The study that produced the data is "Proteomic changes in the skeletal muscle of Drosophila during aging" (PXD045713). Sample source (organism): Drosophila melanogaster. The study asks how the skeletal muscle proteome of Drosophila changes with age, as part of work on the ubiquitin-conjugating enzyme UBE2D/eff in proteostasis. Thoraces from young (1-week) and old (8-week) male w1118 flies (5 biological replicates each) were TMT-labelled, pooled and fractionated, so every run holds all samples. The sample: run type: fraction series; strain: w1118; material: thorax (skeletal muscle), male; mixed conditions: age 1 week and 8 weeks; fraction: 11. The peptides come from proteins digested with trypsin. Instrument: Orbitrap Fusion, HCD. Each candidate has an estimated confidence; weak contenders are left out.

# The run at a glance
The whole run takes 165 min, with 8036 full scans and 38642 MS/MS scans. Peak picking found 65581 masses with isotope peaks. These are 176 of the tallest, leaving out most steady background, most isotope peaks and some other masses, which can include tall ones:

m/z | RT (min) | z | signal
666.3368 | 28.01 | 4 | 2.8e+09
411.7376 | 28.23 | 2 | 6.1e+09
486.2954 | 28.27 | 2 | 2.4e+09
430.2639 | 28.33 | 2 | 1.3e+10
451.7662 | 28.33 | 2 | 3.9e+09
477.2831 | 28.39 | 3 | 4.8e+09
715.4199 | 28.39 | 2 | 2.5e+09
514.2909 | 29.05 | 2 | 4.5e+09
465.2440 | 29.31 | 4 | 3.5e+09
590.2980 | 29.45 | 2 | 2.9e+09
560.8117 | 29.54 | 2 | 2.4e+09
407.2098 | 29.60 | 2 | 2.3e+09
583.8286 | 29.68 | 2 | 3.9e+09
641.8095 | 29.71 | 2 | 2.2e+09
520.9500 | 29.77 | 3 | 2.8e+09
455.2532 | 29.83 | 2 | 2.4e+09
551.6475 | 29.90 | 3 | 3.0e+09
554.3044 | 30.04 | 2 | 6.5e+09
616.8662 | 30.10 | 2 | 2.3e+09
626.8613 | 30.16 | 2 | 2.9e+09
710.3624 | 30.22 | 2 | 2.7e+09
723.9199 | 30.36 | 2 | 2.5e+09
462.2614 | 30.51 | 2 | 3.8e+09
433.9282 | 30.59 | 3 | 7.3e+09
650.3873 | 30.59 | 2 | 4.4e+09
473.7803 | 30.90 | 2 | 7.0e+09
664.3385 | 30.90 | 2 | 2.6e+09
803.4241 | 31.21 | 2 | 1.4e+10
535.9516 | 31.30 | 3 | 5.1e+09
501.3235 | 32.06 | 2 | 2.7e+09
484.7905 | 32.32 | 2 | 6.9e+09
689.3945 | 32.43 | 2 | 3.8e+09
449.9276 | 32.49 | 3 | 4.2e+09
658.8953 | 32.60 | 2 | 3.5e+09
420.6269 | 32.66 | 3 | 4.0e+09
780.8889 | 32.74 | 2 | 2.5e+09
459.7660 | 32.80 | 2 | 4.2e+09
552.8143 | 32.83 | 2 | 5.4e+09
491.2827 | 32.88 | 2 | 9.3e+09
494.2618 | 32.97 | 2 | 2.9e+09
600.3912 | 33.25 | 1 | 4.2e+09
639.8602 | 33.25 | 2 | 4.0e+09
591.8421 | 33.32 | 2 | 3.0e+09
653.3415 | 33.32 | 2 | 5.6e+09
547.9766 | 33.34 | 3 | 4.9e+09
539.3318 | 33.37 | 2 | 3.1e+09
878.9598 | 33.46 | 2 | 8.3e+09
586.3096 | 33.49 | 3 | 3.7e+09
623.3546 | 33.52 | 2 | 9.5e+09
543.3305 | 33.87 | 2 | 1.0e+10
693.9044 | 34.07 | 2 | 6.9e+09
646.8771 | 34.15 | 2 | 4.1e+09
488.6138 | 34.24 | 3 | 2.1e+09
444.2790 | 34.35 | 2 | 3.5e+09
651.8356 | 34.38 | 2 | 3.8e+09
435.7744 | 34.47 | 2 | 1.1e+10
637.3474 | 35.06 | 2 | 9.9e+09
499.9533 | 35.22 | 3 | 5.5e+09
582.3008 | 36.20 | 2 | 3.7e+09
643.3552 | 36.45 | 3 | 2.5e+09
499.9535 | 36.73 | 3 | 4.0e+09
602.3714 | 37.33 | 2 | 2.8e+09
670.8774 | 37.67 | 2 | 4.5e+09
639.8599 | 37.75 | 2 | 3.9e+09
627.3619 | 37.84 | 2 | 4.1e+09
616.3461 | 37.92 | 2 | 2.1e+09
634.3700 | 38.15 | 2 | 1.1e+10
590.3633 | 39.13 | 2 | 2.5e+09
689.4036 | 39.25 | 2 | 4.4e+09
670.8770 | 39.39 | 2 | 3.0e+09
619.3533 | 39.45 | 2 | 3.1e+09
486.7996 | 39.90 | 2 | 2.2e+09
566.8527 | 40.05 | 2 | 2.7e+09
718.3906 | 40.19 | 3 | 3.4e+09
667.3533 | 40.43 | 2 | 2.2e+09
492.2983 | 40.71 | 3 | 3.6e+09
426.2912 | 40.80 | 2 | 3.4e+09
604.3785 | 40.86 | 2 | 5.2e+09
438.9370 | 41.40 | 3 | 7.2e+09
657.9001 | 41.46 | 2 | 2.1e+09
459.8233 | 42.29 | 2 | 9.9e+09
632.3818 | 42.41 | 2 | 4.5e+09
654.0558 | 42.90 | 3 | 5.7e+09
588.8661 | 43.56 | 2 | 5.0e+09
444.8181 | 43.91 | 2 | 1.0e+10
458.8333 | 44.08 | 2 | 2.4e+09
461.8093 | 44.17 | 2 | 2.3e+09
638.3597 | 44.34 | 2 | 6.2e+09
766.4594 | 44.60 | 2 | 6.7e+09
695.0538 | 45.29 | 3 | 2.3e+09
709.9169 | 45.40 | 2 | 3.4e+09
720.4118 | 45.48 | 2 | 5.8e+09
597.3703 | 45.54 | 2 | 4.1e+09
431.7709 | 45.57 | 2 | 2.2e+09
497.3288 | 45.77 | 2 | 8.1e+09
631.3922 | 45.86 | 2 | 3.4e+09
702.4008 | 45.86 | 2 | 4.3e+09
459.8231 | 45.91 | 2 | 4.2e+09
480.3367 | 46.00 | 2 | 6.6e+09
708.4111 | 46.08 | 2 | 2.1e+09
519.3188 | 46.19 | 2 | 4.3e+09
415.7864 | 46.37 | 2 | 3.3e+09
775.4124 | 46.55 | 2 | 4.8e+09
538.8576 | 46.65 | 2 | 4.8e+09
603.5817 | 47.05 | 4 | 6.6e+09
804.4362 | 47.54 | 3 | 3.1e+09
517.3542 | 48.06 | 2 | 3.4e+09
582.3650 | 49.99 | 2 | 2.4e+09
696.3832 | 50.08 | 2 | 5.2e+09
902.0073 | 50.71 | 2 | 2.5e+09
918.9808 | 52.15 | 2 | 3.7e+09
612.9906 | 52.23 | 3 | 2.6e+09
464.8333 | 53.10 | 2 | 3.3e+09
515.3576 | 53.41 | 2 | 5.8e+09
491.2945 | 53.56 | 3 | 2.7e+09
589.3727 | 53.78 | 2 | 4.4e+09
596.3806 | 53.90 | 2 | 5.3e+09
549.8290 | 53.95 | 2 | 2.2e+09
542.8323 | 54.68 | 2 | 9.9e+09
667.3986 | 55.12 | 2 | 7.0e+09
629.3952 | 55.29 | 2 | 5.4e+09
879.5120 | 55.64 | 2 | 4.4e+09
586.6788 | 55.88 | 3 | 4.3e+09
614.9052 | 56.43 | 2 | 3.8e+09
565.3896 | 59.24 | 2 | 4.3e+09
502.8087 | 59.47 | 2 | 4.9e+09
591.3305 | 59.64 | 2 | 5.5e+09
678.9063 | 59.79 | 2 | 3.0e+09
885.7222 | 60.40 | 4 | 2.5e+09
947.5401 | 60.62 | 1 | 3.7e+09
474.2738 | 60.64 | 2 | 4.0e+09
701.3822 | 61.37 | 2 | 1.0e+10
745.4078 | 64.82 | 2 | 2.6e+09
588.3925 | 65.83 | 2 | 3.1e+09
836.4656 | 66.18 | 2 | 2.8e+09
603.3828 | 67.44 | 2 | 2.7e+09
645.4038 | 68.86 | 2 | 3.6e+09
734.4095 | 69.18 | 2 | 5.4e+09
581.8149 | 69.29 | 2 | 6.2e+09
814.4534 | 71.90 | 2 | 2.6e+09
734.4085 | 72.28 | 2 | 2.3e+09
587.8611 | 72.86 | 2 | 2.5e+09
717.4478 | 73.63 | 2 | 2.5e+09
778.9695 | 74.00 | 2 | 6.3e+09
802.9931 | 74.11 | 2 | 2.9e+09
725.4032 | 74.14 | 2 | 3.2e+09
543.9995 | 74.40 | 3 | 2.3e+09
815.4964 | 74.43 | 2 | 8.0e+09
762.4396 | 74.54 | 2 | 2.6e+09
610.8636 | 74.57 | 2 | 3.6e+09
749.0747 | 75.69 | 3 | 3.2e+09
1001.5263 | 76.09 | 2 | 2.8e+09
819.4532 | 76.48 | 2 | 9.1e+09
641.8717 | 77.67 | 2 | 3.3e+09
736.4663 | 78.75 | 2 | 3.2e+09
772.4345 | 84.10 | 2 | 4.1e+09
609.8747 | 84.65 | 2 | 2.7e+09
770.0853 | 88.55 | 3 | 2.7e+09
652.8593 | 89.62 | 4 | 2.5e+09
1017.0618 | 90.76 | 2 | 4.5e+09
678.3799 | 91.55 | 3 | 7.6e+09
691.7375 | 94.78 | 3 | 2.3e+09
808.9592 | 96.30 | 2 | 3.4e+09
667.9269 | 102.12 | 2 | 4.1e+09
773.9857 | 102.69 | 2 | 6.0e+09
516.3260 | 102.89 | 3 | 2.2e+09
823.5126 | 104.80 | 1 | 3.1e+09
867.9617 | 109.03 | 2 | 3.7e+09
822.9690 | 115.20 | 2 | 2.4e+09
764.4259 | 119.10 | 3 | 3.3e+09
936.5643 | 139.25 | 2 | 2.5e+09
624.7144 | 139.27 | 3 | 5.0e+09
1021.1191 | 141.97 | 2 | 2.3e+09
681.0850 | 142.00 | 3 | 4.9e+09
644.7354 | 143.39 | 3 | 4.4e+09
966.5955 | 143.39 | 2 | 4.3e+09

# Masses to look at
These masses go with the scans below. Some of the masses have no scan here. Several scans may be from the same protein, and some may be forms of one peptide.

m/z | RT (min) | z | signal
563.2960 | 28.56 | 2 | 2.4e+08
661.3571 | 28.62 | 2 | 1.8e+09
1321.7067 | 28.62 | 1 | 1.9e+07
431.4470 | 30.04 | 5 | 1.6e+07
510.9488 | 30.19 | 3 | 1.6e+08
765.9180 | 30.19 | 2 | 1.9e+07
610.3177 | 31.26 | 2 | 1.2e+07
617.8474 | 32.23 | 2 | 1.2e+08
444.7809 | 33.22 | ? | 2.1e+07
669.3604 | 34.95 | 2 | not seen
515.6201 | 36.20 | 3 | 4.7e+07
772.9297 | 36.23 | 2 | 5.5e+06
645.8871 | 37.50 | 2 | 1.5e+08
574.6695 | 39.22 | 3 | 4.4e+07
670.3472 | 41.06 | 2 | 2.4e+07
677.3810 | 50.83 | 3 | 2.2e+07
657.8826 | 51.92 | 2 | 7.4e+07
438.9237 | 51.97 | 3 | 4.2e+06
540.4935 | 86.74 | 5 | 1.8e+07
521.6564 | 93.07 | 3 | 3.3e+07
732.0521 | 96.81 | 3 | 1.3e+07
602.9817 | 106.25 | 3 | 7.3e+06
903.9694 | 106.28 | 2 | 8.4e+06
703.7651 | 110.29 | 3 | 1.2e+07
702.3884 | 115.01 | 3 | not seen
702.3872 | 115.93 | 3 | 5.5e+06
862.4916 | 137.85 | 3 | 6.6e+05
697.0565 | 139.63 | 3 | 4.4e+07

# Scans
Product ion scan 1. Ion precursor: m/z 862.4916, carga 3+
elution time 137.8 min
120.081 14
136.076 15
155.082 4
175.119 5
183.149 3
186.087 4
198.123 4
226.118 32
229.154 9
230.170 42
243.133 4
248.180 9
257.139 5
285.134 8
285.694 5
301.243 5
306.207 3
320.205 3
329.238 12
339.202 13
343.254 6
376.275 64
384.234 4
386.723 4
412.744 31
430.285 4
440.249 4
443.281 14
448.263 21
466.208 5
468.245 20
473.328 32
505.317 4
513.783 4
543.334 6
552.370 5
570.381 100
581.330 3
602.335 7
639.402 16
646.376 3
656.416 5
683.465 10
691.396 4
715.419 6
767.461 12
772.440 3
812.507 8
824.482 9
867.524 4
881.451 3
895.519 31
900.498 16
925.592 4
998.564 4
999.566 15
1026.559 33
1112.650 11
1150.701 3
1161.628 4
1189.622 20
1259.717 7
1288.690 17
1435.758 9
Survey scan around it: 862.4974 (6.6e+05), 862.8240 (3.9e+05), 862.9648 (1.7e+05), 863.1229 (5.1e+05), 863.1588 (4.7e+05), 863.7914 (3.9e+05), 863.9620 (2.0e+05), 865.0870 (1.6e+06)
Putative IDs:
1) [TMT6plex]-VNPVQGAMYVFPQIEIPPK[TMT6plex] (99%)
Matched peaks: 120.081 immonium F; 136.076 immonium Y; 186.087 int. QG; 198.123 int. PQ-CO; 226.118 int. PQ; 230.170 whole tag; 243.133 int. IE; 285.694 y3++; 301.243 a1; 329.238 b1; 339.202 int. PQI; 376.275 y1; 443.281 b2; 468.245 int. PQIE; 473.328 y2; 552.370 y3-H2O; 570.381 y3; 581.330 int. PQIEI; 639.402 b4; 683.465 y4; 767.461 b5; 812.507 y5; 824.482 b6; 867.524 a7; 895.519 b7; 925.592 y6; 998.564 a8; 1026.559 b8; 1150.701 y8; 1161.628 a9; 1189.622 b9; 1288.690 b10; 1435.758 b11

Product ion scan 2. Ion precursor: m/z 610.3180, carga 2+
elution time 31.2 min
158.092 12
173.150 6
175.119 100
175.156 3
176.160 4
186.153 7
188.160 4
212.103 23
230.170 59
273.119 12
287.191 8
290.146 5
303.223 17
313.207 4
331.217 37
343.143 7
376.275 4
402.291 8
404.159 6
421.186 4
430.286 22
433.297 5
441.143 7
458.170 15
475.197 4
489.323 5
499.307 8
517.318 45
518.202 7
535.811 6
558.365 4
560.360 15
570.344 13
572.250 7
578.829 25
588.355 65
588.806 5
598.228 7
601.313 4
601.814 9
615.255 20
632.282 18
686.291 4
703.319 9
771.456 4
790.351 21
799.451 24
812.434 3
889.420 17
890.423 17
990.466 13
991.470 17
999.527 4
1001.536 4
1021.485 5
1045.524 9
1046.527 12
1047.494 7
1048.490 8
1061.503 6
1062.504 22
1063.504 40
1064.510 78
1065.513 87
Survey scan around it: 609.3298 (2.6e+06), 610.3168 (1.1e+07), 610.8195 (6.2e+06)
Putative IDs:
1) [TMT6plex]-TVSAPNMDR (99%)
Matched peaks: 158.092 y1-NH3; 175.119 y1; 212.103 int. PN; 230.170 whole tag; 273.119 y2-NH3; 290.146 y2; 303.223 a1; 331.217 b1; 343.143 int. PNM; 402.291 a2; 404.159 y3-NH3; 421.186 y3; 430.286 b2; 458.170 int. PNMD; 489.323 a3; 499.307 b3-H2O; 517.318 b3; 518.202 y4-NH3; 560.360 a4; 570.344 b4-H2O; 588.355 b4; 601.313 precursor-H2O++; 615.255 y5-NH3; 632.282 y5; 686.291 y6-NH3; 703.319 y6; 771.456 a6; 790.351 y7; 799.451 b6; 889.420 y8; 890.423 y8 isotope; 1045.524 b8

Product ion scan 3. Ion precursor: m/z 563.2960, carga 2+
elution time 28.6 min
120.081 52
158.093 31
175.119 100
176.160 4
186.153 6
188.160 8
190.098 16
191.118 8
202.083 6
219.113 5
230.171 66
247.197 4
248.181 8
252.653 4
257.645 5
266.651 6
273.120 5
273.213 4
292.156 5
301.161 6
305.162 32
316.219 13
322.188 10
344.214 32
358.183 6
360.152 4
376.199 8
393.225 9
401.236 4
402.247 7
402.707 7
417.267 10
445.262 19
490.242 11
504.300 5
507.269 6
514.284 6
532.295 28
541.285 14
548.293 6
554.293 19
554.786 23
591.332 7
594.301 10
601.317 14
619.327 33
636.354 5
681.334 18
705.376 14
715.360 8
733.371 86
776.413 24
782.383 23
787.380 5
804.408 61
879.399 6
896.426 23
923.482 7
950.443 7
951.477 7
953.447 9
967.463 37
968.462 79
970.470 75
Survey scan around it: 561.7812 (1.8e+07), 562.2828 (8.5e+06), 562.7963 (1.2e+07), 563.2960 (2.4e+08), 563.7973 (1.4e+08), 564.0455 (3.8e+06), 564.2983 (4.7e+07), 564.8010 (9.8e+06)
Putative IDs:
1) [TMT6plex]-NTSSNAFR (99%)
Matched peaks: 120.081 immonium F; 158.093 y1-NH3; 175.119 y1; 191.118 int. AF-CO; 202.083 int. SN; 219.113 int. AF; 230.171 whole tag; 273.120 int. SNA; 305.162 y2-NH3; 316.219 a1; 322.188 y2; 344.214 b1; 360.152 int. SSNA; 376.199 y3-NH3; 393.225 y3; 417.267 a2; 445.262 b2; 490.242 y4-NH3; 504.300 a3; 507.269 y4; 514.284 b3-H2O; 532.295 b3; 554.293 precursor-H2O++; 554.786 precursor-NH3++; 591.332 a4; 594.301 y5; 601.317 b4-H2O; 619.327 b4; 681.334 y6; 705.376 a5; 715.360 b5-H2O; 733.371 b5; 776.413 a6; 782.383 y7; 787.380 b6-NH3; 804.408 b6; 923.482 a7; 951.477 b7

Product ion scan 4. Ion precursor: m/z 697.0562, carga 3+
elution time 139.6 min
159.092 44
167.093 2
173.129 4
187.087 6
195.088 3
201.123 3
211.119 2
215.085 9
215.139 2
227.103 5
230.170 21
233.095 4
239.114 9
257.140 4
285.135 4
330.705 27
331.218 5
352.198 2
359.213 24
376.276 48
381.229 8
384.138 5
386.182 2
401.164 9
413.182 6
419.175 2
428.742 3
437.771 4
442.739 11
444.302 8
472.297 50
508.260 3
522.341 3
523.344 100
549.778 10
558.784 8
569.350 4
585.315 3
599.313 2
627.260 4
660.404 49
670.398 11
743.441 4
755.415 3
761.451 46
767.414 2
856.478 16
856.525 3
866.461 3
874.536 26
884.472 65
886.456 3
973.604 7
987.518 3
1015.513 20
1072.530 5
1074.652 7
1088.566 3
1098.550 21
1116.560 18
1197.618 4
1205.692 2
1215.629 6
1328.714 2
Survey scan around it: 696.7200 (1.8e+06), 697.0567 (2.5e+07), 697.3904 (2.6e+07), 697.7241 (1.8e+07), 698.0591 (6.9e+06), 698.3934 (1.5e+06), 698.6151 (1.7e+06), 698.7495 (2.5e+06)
Putative IDs:
1) [TMT6plex]-ELPEWMTVLTHFK[TMT6plex] (99%)
Matched peaks: 159.092 immonium W; 173.129 int. TV-CO; 201.123 int. TV; 211.119 int. TH-CO; 215.085 int. MT-H2O; 215.139 int. LT; 227.103 int. PE; 230.170 whole tag; 233.095 int. MT; 239.114 int. TH; 257.140 int. HF-CO; 285.135 int. HF; 330.705 y3++; 331.218 a1; 352.198 int. LTH; 359.213 b1; 376.276 y1; 381.229 y4++; 386.182 int. THF; 401.164 int. WMT-H2O; 413.182 int. PEW; 419.175 int. WMT; 437.771 y5++; 444.302 a2; 472.297 b2; 523.344 y2; 569.350 b3; 660.404 y3; 743.441 y4-H2O; 761.451 y4; 856.478 a5; 856.525 y5-H2O; 866.461 b5-H2O; 874.536 y5; 884.472 b5; 973.604 y6; 987.518 a6; 1015.513 b6; 1074.652 y7; 1088.566 a7; 1098.550 b7-H2O; 1116.560 b7; 1197.618 b8-H2O; 1205.692 y8; 1215.629 b8; 1328.714 b9

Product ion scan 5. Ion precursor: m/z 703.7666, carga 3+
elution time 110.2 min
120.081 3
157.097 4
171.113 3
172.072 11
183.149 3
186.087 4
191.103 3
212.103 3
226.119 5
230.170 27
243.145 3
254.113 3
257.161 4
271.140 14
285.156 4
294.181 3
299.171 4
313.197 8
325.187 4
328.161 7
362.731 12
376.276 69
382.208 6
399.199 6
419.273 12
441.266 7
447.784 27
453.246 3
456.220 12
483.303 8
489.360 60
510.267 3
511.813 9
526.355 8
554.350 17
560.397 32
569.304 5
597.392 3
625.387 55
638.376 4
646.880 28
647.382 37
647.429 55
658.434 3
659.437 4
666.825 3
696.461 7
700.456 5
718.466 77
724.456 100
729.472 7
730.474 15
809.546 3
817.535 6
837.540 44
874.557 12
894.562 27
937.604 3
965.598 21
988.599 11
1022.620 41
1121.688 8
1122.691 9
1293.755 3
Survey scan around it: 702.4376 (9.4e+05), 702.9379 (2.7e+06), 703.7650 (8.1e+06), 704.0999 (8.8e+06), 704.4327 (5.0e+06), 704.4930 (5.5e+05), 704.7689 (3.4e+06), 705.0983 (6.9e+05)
Putative IDs:
1) [TMT6plex]-PNIAVIGAGVNGVASAIK[TMT6plex] (99%)
Matched peaks: 157.097 int. GV; 171.113 int. AV; 172.072 int. NG; 186.087 int. GAG; 230.170 whole tag; 271.140 int. GVN; 285.156 int. GAGV; 299.171 int. NIA; 328.161 int. GVNG; 376.276 y1; 441.266 b2; 489.360 y2; 526.355 a3; 554.350 b3; 560.397 y3; 597.392 a4; 625.387 b4; 647.429 y4; 696.461 a5; 700.456 y5-H2O; 718.466 y5; 724.456 b5; 809.546 a6; 817.535 y6; 837.540 b6; 874.557 y7; 894.562 b7; 937.604 a8; 965.598 b8; 988.599 y8; 1022.620 b9; 1121.688 b10; 1122.691 b10 isotope

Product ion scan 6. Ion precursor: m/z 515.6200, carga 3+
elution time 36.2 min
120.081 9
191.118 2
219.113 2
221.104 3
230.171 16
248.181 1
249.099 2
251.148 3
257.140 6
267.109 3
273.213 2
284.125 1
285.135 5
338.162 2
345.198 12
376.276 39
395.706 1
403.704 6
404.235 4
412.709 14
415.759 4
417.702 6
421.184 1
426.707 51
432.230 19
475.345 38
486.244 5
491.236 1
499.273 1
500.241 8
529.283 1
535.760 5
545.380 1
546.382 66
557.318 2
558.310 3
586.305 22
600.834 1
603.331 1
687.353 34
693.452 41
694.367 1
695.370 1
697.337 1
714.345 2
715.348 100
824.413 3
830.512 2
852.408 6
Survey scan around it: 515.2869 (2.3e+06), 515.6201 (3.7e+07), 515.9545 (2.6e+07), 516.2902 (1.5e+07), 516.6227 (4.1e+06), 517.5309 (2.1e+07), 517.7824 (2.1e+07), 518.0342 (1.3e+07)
Putative IDs:
1) [TMT6plex]-DSPGEHFAVK[TMT6plex] (99%)
Matched peaks: 120.081 immonium F; 191.118 int. FA-CO; 219.113 int. FA; 230.171 whole tag; 249.099 int. EH-H2O; 257.140 int. HF-CO; 267.109 int. EH; 284.125 int. PGE; 285.135 int. HF; 345.198 b1; 376.276 y1; 404.235 a2; 415.759 y5++; 417.702 b6-H2O++; 421.184 int. PGEH; 426.707 b6++; 432.230 b2; 475.345 y2; 491.236 b7-H2O++; 500.241 b7++; 529.283 b3; 535.760 b8++; 546.382 y3; 557.318 y8++; 558.310 a4; 586.305 b4; 600.834 y9++; 687.353 a5; 693.452 y4; 697.337 b5-H2O; 715.348 b5; 824.413 a6; 830.512 y5; 852.408 b6

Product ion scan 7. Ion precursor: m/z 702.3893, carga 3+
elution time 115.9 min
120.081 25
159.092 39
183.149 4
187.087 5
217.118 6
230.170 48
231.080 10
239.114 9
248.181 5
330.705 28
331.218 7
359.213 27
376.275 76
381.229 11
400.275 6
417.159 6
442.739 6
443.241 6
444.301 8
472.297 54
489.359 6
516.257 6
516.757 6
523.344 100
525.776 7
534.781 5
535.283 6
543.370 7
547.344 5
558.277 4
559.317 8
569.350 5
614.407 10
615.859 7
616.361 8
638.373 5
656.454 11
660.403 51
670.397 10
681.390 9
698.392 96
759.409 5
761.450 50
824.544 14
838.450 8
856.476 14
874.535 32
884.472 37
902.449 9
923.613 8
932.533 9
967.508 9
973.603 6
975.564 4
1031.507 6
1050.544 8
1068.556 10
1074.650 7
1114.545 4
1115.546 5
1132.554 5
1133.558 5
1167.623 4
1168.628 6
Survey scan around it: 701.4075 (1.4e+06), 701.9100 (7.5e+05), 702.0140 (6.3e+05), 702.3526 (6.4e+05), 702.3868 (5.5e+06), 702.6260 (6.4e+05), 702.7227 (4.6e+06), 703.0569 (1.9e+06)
Against scan 4, this peptide measures about 16.00 Da heavier. The peaks in common include scan 4's y2, y3, y3++, y4, y4++, y5, y6 and y7. Shifted by that mass: scan 4's b6 to 1031.507, b7 to 1132.554.
Putative IDs:
1) [TMT6plex]-ELPEWM[Oxidation]TVLTHFK[TMT6plex] (99%)
Matched peaks: 120.081 immonium F; 159.092 immonium W; 230.170 whole tag; 239.114 int. TH; 330.705 y3++; 331.218 a1; 359.213 b1; 376.275 y1; 381.229 y4++; 444.301 a2; 472.297 b2; 523.344 y2; 569.350 b3; 660.403 y3; 670.397 a4; 698.392 b4; 761.450 y4; 856.476 a5; 874.535 y5; 884.472 b5; 967.508 b6-CH4SO; 973.603 y6; 1031.507 b6; 1068.556 b7-CH4SO; 1074.650 y7; 1114.545 b7-H2O; 1115.546 b7-H2O isotope; 1132.554 b7; 1133.558 b7 isotope; 1167.623 b8-CH4SO; 1168.628 b8-CH4SO isotope

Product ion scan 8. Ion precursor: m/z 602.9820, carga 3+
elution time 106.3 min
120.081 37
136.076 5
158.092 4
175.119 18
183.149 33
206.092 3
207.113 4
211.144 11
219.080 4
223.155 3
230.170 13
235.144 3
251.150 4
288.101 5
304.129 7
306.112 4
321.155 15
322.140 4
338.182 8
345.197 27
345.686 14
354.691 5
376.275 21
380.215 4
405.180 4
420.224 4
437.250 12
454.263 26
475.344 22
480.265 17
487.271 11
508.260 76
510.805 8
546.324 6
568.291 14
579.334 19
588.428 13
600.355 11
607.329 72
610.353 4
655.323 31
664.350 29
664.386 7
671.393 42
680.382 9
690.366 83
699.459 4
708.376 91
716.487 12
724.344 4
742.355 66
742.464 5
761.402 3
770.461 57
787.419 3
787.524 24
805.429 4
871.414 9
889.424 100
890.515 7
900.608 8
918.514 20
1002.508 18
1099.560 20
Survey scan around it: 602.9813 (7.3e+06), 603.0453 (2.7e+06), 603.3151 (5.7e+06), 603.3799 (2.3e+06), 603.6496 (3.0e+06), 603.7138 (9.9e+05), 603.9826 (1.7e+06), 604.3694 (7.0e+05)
Putative IDs:
1) [TMT6plex]-DYVTPIFSSMVYR (99%)
Matched peaks: 120.081 immonium F; 136.076 immonium Y; 158.092 y1-NH3; 175.119 y1; 183.149 int. PI-CO; 211.144 int. PI; 219.080 int. SM; 230.170 whole tag; 288.101 int. SSM-H2O; 304.129 int. FSS-H2O; 306.112 int. SSM; 321.155 y2-NH3; 322.140 int. FSS; 338.182 y2; 345.197 b1; 405.180 int. SSMV; 420.224 y3-NH3; 437.250 y3; 480.265 a2; 508.260 b2; 568.291 y4; 579.334 a3; 607.329 b3; 655.323 y5; 680.382 a4; 690.366 b4-H2O; 708.376 b4; 724.344 y6-H2O; 742.355 y6; 787.419 b5-H2O; 805.429 b5; 871.414 y7-H2O; 889.424 y7; 890.515 a6; 918.514 b6; 1002.508 y8; 1099.560 y9
Probably co-isolated: [TMT6plex]-AADLAVHLAQIVK[TMT6plex] [z=3] - 376.275 y1; 475.344 y2; 487.271 b3; 588.428 y3; 600.355 b4; 671.393 b5; 716.487 y4; 770.461 b6; 787.524 y5; 900.608 y6

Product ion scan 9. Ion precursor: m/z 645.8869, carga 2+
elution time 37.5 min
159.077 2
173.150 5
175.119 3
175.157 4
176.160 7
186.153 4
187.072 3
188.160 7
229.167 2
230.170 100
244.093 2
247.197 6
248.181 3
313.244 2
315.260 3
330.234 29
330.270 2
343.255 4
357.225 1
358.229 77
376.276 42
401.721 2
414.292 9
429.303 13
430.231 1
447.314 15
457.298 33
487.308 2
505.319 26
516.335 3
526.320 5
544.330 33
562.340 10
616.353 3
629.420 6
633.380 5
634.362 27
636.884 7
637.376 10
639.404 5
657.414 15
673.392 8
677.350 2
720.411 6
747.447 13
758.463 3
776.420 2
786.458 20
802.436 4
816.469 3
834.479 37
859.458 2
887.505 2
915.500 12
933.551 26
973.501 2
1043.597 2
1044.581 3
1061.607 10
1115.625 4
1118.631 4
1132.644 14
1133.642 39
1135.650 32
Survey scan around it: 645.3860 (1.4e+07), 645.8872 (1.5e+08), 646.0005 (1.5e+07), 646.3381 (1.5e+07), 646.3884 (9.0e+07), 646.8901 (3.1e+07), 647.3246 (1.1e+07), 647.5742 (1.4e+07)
Putative IDs:
1) [TMT6plex]-QVSIEEK[TMT6plex] (99%)
Matched peaks: 230.170 whole tag; 330.234 a1; 358.229 b1; 376.276 y1; 429.303 a2; 457.298 b2; 487.308 y2-H2O; 505.319 y2; 516.335 a3; 526.320 b3-H2O; 544.330 b3; 616.353 y3-H2O; 629.420 a4; 634.362 y3; 636.884 precursor-H2O++; 637.376 precursor-NH3++; 639.404 b4-H2O; 657.414 b4; 747.447 y4; 758.463 a5; 786.458 b5; 816.469 y5-H2O; 834.479 y5; 887.505 a6; 915.500 b6; 933.551 y6

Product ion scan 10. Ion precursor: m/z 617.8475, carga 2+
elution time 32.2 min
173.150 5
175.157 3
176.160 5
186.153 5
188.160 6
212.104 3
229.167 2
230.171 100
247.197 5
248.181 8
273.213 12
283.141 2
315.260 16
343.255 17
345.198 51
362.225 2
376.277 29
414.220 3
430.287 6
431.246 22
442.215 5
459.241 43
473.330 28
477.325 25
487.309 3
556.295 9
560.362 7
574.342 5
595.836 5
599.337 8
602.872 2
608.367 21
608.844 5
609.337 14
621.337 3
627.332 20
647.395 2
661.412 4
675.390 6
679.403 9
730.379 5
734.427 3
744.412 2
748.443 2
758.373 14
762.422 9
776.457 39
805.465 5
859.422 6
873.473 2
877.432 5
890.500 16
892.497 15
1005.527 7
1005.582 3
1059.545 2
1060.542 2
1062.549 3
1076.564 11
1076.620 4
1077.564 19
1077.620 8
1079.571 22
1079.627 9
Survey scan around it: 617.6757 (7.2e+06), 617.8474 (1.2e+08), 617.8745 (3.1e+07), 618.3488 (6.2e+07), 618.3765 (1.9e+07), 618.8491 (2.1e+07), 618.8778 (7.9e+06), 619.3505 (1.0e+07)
Putative IDs:
1) [TMT6plex]-DNPAMTK[TMT6plex] (99%)
Matched peaks: 212.104 int. NP; 230.171 whole tag; 283.141 int. NPA; 345.198 b1; 376.277 y1; 431.246 a2; 442.215 b2-NH3; 459.241 b2; 477.325 y2; 556.295 b3; 599.337 a4; 608.367 y3; 608.844 precursor-H2O++; 609.337 precursor-NH3++; 627.332 b4; 679.403 y4; 730.379 a5; 758.373 b5; 776.457 y5; 859.422 b6; 873.473 y6-NH3; 890.500 y6

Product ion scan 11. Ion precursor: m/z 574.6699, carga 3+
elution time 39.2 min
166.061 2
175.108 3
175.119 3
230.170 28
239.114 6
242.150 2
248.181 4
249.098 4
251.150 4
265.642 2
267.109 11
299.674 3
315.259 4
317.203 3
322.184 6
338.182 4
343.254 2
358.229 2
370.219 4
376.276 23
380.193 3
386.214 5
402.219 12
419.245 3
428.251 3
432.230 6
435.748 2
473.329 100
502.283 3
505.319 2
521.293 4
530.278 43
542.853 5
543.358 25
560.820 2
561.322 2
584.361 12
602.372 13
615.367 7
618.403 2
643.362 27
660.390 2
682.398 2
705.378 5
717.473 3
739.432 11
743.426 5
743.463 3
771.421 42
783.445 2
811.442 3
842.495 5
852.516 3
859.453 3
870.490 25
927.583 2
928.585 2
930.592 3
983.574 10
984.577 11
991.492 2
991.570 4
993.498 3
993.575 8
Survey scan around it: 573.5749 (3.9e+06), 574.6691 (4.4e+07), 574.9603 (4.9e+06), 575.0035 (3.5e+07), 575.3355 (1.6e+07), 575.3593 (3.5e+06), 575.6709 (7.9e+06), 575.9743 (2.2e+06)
Putative IDs:
1) [TMT6plex]-GDQIQVIHEPK[TMT6plex] (99%)
Matched peaks: 230.170 whole tag; 239.114 int. HE-CO; 242.150 int. QI; 249.098 int. HE-H2O; 251.150 int. IH; 267.109 int. HE; 370.219 y4++; 376.276 y1; 380.193 int. IHE; 402.219 b2; 473.329 y2; 502.283 a3; 530.278 b3; 560.820 b8++; 584.361 y3-H2O; 602.372 y3; 615.367 a4; 643.362 b4; 739.432 y4; 743.426 a5; 771.421 b5; 842.495 a6; 852.516 y5; 870.490 b6; 983.574 b7; 984.577 b7 isotope

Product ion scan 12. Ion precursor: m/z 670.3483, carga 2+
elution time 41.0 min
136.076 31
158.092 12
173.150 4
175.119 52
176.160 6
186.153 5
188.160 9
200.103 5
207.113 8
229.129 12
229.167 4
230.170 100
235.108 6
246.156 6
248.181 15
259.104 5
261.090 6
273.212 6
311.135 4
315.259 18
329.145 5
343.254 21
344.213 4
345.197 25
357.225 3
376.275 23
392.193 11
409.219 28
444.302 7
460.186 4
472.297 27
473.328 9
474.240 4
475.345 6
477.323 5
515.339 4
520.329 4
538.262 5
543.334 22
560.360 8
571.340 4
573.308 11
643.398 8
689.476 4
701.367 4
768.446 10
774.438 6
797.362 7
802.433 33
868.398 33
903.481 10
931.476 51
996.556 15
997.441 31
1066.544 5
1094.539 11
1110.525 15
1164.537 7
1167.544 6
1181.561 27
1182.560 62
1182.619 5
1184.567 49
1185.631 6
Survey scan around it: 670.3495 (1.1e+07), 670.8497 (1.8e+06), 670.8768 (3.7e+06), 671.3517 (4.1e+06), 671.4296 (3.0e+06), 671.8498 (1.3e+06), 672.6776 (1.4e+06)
Putative IDs:
1) [TMT6plex]-LEAQMEYAR (99%)
Matched peaks: 136.076 immonium Y; 158.092 y1-NH3; 175.119 y1; 200.103 int. AQ; 207.113 int. YA-CO; 229.129 y2-NH3; 230.170 whole tag; 235.108 int. YA; 246.156 y2; 261.090 int. ME; 311.135 int. EAQ-H2O; 315.259 a1; 329.145 int. EAQ; 343.254 b1; 392.193 y3-NH3; 409.219 y3; 444.302 a2; 460.186 int. EAQM; 472.297 b2; 515.339 a3; 538.262 y4; 543.334 b3; 774.438 a5; 797.362 y6; 802.433 b5; 868.398 y7; 903.481 a6; 931.476 b6; 997.441 y8; 1066.544 a7; 1094.539 b7
Probably co-isolated: [TMT6plex]-DEVFTGSK[TMT6plex] [z=2] - 376.275 y1; 474.240 b2; 520.329 y3; 573.308 b3; 768.446 y5; 996.556 y7

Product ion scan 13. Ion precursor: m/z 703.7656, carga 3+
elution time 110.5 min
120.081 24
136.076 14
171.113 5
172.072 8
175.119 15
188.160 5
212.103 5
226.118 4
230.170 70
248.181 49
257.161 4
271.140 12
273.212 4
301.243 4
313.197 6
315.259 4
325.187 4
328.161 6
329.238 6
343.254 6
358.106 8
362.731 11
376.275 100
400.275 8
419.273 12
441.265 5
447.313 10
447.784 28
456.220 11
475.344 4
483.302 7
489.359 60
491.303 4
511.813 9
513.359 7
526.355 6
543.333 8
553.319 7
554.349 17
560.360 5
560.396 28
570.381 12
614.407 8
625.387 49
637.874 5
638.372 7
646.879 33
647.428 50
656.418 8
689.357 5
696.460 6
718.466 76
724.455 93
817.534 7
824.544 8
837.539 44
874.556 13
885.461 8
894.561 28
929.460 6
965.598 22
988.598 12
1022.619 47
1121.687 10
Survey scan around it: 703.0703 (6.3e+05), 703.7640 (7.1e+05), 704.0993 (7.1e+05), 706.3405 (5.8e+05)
The same precursor as scan 5 and at about the same time. Recurring here: that scan's y1, y2, y3, y4, y5, y6, y7 and y8.
Putative IDs:
1) [TMT6plex]-PNIAVIGAGVNGVASAIK[TMT6plex] (99%)
Matched peaks: 171.113 int. AV; 172.072 int. NG; 230.170 whole tag; 271.140 int. GVN; 328.161 int. GVNG; 376.275 y1; 441.265 b2; 489.359 y2; 526.355 a3; 554.349 b3; 560.396 y3; 625.387 b4; 647.428 y4; 696.460 a5; 718.466 y5; 724.455 b5; 817.534 y6; 837.539 b6; 874.556 y7; 894.561 b7; 965.598 b8; 988.598 y8; 1022.619 b9; 1121.687 b10

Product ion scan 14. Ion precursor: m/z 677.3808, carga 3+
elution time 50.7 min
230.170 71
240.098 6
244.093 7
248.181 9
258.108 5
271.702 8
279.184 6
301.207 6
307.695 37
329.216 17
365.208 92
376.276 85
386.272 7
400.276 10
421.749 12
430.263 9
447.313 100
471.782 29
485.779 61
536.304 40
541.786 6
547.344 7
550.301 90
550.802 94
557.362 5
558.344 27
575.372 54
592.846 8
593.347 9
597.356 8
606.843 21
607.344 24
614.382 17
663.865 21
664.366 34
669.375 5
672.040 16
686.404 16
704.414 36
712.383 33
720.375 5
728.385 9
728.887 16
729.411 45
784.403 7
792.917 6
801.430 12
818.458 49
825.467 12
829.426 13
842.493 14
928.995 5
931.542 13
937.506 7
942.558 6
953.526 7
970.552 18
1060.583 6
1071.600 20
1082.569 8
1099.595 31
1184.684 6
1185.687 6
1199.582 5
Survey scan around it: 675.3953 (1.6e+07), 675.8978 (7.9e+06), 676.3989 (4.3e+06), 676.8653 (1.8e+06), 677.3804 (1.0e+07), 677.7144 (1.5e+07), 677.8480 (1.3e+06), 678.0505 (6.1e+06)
Putative IDs:
1) [TMT6plex]-RLDDLQELNEQAK[TMT6plex] (99%)
Matched peaks: 230.170 whole tag; 240.098 int. QE-H2O; 244.093 int. NE; 258.108 int. QE; 307.695 b3++; 365.208 b4++; 376.276 y1; 386.272 b1; 421.749 b5++; 447.313 y2; 485.779 b6++; 541.786 b7-NH3++; 550.301 b7++; 550.802 b7++ isotope; 557.362 y3-H2O; 558.344 y3-NH3; 575.372 y3; 597.356 b3-NH3; 606.843 b8++; 607.344 b8++ isotope; 614.382 b3; 663.865 b9++; 664.366 b9++ isotope; 686.404 y4-H2O; 704.414 y4; 712.383 b4-NH3; 728.385 b10++; 729.411 b4; 801.430 y5-NH3; 818.458 y5; 825.467 b5-NH3; 842.493 b5; 931.542 y6; 942.558 a6; 953.526 b6-NH3; 970.552 b6; 1060.583 y7; 1071.600 a7; 1082.569 b7-NH3; 1099.595 b7

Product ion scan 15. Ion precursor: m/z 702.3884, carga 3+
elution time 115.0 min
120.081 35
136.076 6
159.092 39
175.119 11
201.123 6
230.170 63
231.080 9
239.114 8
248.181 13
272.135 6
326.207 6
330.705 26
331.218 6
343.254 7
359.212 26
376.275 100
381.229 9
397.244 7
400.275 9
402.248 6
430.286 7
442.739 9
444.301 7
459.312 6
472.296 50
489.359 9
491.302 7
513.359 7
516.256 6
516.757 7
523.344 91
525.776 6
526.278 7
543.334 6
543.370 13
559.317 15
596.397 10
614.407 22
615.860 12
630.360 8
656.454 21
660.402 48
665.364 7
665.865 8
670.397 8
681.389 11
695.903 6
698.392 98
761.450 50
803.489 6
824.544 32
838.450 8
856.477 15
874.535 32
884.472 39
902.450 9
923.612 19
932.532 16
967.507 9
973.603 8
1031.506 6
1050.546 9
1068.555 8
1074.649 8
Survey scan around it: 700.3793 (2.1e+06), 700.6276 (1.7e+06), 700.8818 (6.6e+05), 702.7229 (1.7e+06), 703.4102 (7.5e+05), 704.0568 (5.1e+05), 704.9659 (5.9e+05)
Same precursor as scan 7. Recurring here: scan 7's y2, y3, y3++, y4, y4++, y5, y6 and y7.
Putative IDs:
1) [TMT6plex]-ELPEWM[Oxidation]TVLTHFK[TMT6plex] (99%)
Matched peaks: 120.081 immonium F; 159.092 immonium W; 201.123 int. TV; 230.170 whole tag; 239.114 int. TH; 330.705 y3++; 331.218 a1; 359.212 b1; 376.275 y1; 381.229 y4++; 444.301 a2; 472.296 b2; 523.344 y2; 660.402 y3; 670.397 a4; 698.392 b4; 761.450 y4; 856.477 a5; 874.535 y5; 884.472 b5; 967.507 b6-CH4SO; 973.603 y6; 1031.506 b6; 1068.555 b7-CH4SO; 1074.649 y7

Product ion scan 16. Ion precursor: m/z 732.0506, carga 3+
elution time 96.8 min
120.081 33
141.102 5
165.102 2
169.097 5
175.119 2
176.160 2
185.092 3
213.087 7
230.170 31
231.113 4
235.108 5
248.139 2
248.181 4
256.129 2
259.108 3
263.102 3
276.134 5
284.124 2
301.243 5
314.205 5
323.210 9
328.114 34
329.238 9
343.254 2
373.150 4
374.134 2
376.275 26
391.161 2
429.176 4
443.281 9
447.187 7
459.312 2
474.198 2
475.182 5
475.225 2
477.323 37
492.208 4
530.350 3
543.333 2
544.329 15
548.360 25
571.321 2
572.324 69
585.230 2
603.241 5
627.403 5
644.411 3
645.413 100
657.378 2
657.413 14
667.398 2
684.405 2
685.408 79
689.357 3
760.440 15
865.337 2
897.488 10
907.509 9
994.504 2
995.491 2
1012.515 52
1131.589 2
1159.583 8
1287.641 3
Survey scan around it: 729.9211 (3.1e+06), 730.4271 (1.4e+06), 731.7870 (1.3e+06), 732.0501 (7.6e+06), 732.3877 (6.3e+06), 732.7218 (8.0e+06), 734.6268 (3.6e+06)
Putative IDs:
1) [TMT6plex]-VNELPDDFQFDPATK[TMT6plex] (99%)
Matched peaks: 120.081 immonium F; 141.102 int. PA-CO; 169.097 int. PA; 185.092 int. PD-CO; 213.087 int. PD; 230.170 whole tag; 235.108 int. DF-CO; 248.139 int. FQ-CO; 263.102 int. DF; 276.134 int. FQ; 284.124 int. DPA; 301.243 a1; 314.205 y4-H2O++; 323.210 y4++; 328.114 int. PDD; 329.238 b1; 376.275 y1; 391.161 int. DFQ; 443.281 b2; 459.312 y2-H2O; 475.182 int. PDDF; 477.323 y2; 530.350 y3-H2O; 544.329 a3; 548.360 y3; 572.324 b3; 603.241 int. PDDFQ; 627.403 y4-H2O; 645.413 y4; 657.413 a4; 667.398 b4-H2O; 685.408 b4; 760.440 y5; 897.488 b6; 907.509 y6; 994.504 b7-H2O; 995.491 b7-NH3; 1012.515 b7; 1131.589 a8; 1159.583 b8; 1287.641 b9

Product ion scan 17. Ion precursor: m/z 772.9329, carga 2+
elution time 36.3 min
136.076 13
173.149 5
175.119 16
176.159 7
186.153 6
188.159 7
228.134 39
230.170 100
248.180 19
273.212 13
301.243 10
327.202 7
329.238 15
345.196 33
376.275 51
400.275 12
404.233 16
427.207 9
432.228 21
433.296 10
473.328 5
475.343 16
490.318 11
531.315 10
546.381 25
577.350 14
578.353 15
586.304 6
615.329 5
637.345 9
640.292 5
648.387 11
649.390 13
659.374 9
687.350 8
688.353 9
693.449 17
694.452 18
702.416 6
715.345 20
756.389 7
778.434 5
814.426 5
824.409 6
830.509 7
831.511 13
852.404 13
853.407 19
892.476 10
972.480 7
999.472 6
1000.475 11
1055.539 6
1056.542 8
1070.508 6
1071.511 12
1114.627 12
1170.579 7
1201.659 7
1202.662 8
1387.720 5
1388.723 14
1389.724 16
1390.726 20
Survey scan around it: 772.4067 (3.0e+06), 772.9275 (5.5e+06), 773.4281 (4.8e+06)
Same neutral mass as scan 6, in a different charge state and at about the same time. Shared peaks include scan 6's b4, b5, b6, y1, y2, y3, y4 and y5.
Putative IDs:
1) [TMT6plex]-DSPGEHFAVK[TMT6plex] (90%)
Matched peaks: 230.170 whole tag; 345.196 b1; 376.275 y1; 404.233 a2; 432.228 b2; 475.343 y2; 546.381 y3; 586.304 b4; 687.350 a5; 693.449 y4; 715.345 b5; 824.409 a6; 830.509 y5; 852.404 b6; 999.472 b7; 1070.508 b8

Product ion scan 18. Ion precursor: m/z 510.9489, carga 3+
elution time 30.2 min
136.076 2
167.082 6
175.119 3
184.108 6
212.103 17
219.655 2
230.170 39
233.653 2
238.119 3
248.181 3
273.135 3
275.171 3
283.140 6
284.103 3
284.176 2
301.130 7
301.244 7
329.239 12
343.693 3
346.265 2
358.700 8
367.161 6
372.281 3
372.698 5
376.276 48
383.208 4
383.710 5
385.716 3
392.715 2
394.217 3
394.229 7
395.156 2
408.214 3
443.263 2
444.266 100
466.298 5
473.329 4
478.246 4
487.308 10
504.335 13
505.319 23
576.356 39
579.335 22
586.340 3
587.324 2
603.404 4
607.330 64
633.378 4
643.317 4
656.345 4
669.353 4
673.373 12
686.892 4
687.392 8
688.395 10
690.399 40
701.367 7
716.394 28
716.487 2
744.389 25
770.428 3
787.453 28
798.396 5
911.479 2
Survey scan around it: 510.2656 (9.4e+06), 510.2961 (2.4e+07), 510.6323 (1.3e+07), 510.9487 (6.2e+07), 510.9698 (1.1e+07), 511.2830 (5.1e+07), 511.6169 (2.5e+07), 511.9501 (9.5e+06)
Putative IDs:
1) [TMT6plex]-VDYHPNAEK[TMT6plex] (99%)
Matched peaks: 136.076 immonium Y; 184.108 int. PN-CO; 212.103 int. PN; 230.170 whole tag; 273.135 int. YH-CO; 283.140 int. PNA; 301.130 int. YH; 301.244 a1; 329.239 b1; 372.698 b4++; 376.276 y1; 385.716 y5-NH3++; 394.229 y5++; 444.266 b2; 478.246 b6++; 487.308 y2-H2O; 505.319 y2; 576.356 y3; 579.335 a3; 607.330 b3; 673.373 y4-NH3; 690.399 y4; 716.394 a4; 744.389 b4; 770.428 y5-NH3; 787.453 y5

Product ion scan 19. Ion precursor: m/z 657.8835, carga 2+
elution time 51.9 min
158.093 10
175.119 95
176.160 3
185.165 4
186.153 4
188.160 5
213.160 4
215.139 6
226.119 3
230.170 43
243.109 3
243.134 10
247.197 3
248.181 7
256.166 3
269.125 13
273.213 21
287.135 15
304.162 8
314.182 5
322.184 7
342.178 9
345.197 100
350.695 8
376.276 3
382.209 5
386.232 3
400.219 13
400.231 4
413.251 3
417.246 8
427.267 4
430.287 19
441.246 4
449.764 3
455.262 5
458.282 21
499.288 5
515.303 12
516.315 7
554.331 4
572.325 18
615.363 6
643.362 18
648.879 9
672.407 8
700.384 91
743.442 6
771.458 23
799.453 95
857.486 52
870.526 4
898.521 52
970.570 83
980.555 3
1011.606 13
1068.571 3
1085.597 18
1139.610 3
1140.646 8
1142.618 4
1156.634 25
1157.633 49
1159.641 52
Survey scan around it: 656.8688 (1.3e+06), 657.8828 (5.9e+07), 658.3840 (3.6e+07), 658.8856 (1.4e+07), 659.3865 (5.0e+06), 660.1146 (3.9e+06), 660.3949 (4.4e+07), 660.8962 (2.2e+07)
Putative IDs:
1) [TMT6plex]-DIGGAGVVLER (99%)
Matched peaks: 158.093 y1-NH3; 175.119 y1; 185.165 int. VL-CO; 213.160 int. VL; 215.139 int. LE-CO; 230.170 whole tag; 243.109 int. GGAG; 243.134 int. LE; 256.166 int. GVV; 287.135 y2-NH3; 304.162 y2; 345.197 b1; 400.219 y3-NH3; 417.246 y3; 430.287 a2; 458.282 b2; 499.288 y4-NH3; 515.303 b3; 516.315 y4; 572.325 b4; 615.363 a5; 643.362 b5; 648.879 precursor-H2O++; 672.407 y6; 700.384 b6; 743.442 y7; 771.458 a7; 799.453 b7; 857.486 y9; 870.526 a8; 898.521 b8; 970.570 y10; 1011.606 b9; 1140.646 b10

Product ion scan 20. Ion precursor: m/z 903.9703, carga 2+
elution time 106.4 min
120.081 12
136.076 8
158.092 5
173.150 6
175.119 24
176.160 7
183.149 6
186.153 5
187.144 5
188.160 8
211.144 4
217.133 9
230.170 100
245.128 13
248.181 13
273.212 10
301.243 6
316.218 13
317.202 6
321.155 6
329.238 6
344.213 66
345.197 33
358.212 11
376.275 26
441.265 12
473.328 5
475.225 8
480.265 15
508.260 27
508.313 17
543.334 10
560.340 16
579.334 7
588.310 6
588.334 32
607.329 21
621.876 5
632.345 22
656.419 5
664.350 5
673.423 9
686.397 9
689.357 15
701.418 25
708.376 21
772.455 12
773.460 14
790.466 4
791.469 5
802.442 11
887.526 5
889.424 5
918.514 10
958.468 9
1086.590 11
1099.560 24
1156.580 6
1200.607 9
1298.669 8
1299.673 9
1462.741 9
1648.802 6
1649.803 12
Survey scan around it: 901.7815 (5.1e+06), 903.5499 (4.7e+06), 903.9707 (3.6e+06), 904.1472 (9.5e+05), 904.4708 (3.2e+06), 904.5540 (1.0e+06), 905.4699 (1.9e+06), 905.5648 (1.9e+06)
The same neutral mass as scan 8, in a different charge state and at about the same time. Shared peaks include that scan's b1, b2, b3, b4, b6, y1, y7 and y9.
Putative IDs:
1) [TMT6plex]-DYVTPIFSSMVYR (99%)
Matched peaks: 120.081 immonium F; 136.076 immonium Y; 158.092 y1-NH3; 175.119 y1; 230.170 whole tag; 317.202 a1; 321.155 y2-NH3; 345.197 b1; 358.212 int. PIF; 480.265 a2; 508.260 b2; 579.334 a3; 607.329 b3; 708.376 b4; 889.424 y7; 918.514 b6; 1099.560 y9; 1200.607 y10; 1299.673 y11; 1462.741 y12

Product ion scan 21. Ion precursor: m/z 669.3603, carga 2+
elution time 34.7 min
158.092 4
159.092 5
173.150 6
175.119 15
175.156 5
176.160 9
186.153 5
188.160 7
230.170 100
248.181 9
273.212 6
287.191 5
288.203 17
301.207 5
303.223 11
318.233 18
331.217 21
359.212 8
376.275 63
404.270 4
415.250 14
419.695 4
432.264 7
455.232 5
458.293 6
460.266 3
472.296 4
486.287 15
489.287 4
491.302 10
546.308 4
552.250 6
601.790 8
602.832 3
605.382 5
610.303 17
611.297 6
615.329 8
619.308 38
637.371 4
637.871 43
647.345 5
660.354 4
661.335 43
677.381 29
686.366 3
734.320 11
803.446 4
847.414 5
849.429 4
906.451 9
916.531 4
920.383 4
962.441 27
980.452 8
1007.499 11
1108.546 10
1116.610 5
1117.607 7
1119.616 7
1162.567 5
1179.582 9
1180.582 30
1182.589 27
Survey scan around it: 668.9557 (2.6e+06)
Putative IDs:
1) [TMT6plex]-TTGGDWDK[TMT6plex] (99%)
Matched peaks: 159.092 immonium W; 230.170 whole tag; 303.223 a1; 331.217 b1; 376.275 y1; 404.270 a2; 432.264 b2; 489.287 b3; 491.302 y2; 546.308 b4; 660.354 precursor-H2O++; 661.335 b5; 677.381 y3; 847.414 b6; 849.429 y5; 906.451 y6; 962.441 b7; 1007.499 y7

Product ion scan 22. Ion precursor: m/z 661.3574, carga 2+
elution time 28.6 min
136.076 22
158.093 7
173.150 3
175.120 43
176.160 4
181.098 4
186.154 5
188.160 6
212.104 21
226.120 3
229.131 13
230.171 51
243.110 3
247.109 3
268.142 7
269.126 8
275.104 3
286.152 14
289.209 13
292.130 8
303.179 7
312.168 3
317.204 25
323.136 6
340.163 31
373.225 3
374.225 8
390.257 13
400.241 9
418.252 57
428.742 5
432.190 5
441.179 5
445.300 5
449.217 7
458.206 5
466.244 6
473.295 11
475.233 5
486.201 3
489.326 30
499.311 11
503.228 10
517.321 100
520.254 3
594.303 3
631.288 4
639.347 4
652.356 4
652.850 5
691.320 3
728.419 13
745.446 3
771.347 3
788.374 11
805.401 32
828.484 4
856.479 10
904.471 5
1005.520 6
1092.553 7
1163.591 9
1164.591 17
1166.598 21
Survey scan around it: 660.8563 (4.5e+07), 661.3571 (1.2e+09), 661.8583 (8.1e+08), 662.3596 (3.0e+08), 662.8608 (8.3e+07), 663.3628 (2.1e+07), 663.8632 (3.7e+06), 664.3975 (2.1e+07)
Putative IDs:
1) [TMT6plex]-STVPNQYQR (99%)
Matched peaks: 136.076 immonium Y; 158.093 y1-NH3; 175.120 y1; 212.104 int. PN; 230.171 whole tag; 243.110 int. NQ; 286.152 y2-NH3; 289.209 a1; 292.130 int. QY; 303.179 y2; 317.204 b1; 340.163 int. PNQ; 390.257 a2; 400.241 b2-H2O; 418.252 b2; 449.217 y3-NH3; 466.244 y3; 489.326 a3; 499.311 b3-H2O; 503.228 int. PNQY; 517.321 b3; 594.303 y4; 631.288 int. PNQYQ; 652.356 precursor-H2O++; 652.850 precursor-NH3++; 691.320 y5-NH3; 728.419 b5; 788.374 y6-NH3; 805.401 y6; 828.484 a6; 856.479 b6; 904.471 y7; 1005.520 y8

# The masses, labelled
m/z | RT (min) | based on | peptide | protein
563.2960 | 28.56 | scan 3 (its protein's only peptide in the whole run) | [TMT6plex]-NTSSNAFR | Arpc5 (rests on one peptide)
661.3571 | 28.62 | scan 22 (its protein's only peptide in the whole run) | [TMT6plex]-STVPNQYQR | Zasp66 (rests on one peptide)
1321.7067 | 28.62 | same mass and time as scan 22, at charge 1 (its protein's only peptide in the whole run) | [TMT6plex]-STVPNQYQR | Zasp66 (rests on one peptide)
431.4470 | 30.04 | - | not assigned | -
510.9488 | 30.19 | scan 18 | [TMT6plex]-VDYHPNAEK[TMT6plex] | nonA
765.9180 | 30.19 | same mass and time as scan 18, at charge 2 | [TMT6plex]-VDYHPNAEK[TMT6plex] | nonA
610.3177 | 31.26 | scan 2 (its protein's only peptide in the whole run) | [TMT6plex]-TVSAPNMDR | Doa (or a close relative) (rests on one peptide)
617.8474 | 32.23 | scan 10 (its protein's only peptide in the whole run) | [TMT6plex]-DNPAMTK[TMT6plex] | HisRS (rests on one peptide)
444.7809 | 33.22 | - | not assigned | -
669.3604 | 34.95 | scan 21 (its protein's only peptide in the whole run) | [TMT6plex]-TTGGDWDK[TMT6plex] | Xylulose kinase (Q9VEQ0) (rests on one peptide)
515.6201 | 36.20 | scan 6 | [TMT6plex]-DSPGEHFAVK[TMT6plex] | CaMKI
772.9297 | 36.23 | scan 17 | [TMT6plex]-DSPGEHFAVK[TMT6plex] | CaMKI
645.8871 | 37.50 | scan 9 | [TMT6plex]-QVSIEEK[TMT6plex] | CaMKI
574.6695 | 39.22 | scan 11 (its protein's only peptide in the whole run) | [TMT6plex]-GDQIQVIHEPK[TMT6plex] | PGS1 (rests on one peptide)
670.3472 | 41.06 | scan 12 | [TMT6plex]-LEAQMEYAR | nonA
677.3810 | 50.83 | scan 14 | [TMT6plex]-RLDDLQELNEQAK[TMT6plex] | Nup214
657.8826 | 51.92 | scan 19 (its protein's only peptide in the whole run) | [TMT6plex]-DIGGAGVVLER | bumpel (rests on one peptide)
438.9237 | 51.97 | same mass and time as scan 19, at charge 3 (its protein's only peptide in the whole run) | [TMT6plex]-DIGGAGVVLER | bumpel (rests on one peptide)
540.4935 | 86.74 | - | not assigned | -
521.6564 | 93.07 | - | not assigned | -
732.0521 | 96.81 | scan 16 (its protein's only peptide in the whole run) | [TMT6plex]-VNELPDDFQFDPATK[TMT6plex] | Sec24AB (rests on one peptide)
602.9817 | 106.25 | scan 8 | [TMT6plex]-DYVTPIFSSMVYR | jef
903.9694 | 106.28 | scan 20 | [TMT6plex]-DYVTPIFSSMVYR | jef
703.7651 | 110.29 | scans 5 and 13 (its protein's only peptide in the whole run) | [TMT6plex]-PNIAVIGAGVNGVASAIK[TMT6plex] | Daao2 (rests on one peptide)
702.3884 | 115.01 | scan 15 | [TMT6plex]-ELPEWM[Oxidation]TVLTHFK[TMT6plex] | jef
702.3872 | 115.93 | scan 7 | [TMT6plex]-ELPEWM[Oxidation]TVLTHFK[TMT6plex] | jef
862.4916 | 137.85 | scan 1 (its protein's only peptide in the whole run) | [TMT6plex]-VNPVQGAMYVFPQIEIPPK[TMT6plex] | Alat (rests on one peptide)
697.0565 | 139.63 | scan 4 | [TMT6plex]-ELPEWMTVLTHFK[TMT6plex] | jef

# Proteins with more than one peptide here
- Scans 4, 7, 8, 15 and 20: 2 peptides of RE22711p (jef, Q8SX39). These scans cover residues 287-299 and 492-504 of its 762 residues.
- Scans 6, 9 and 17: 2 peptides of Calcium/calmodulin-dependent protein kinase type 1 (CaMKI, Q7JMV3). These scans cover residues 24-30 and 52-61 of its 405 residues.
- Scans 12 and 18: 2 peptides of Protein no-on-transient A (nonA, Q04047). These scans cover residues 344-352 and 525-533 of its 700 residues.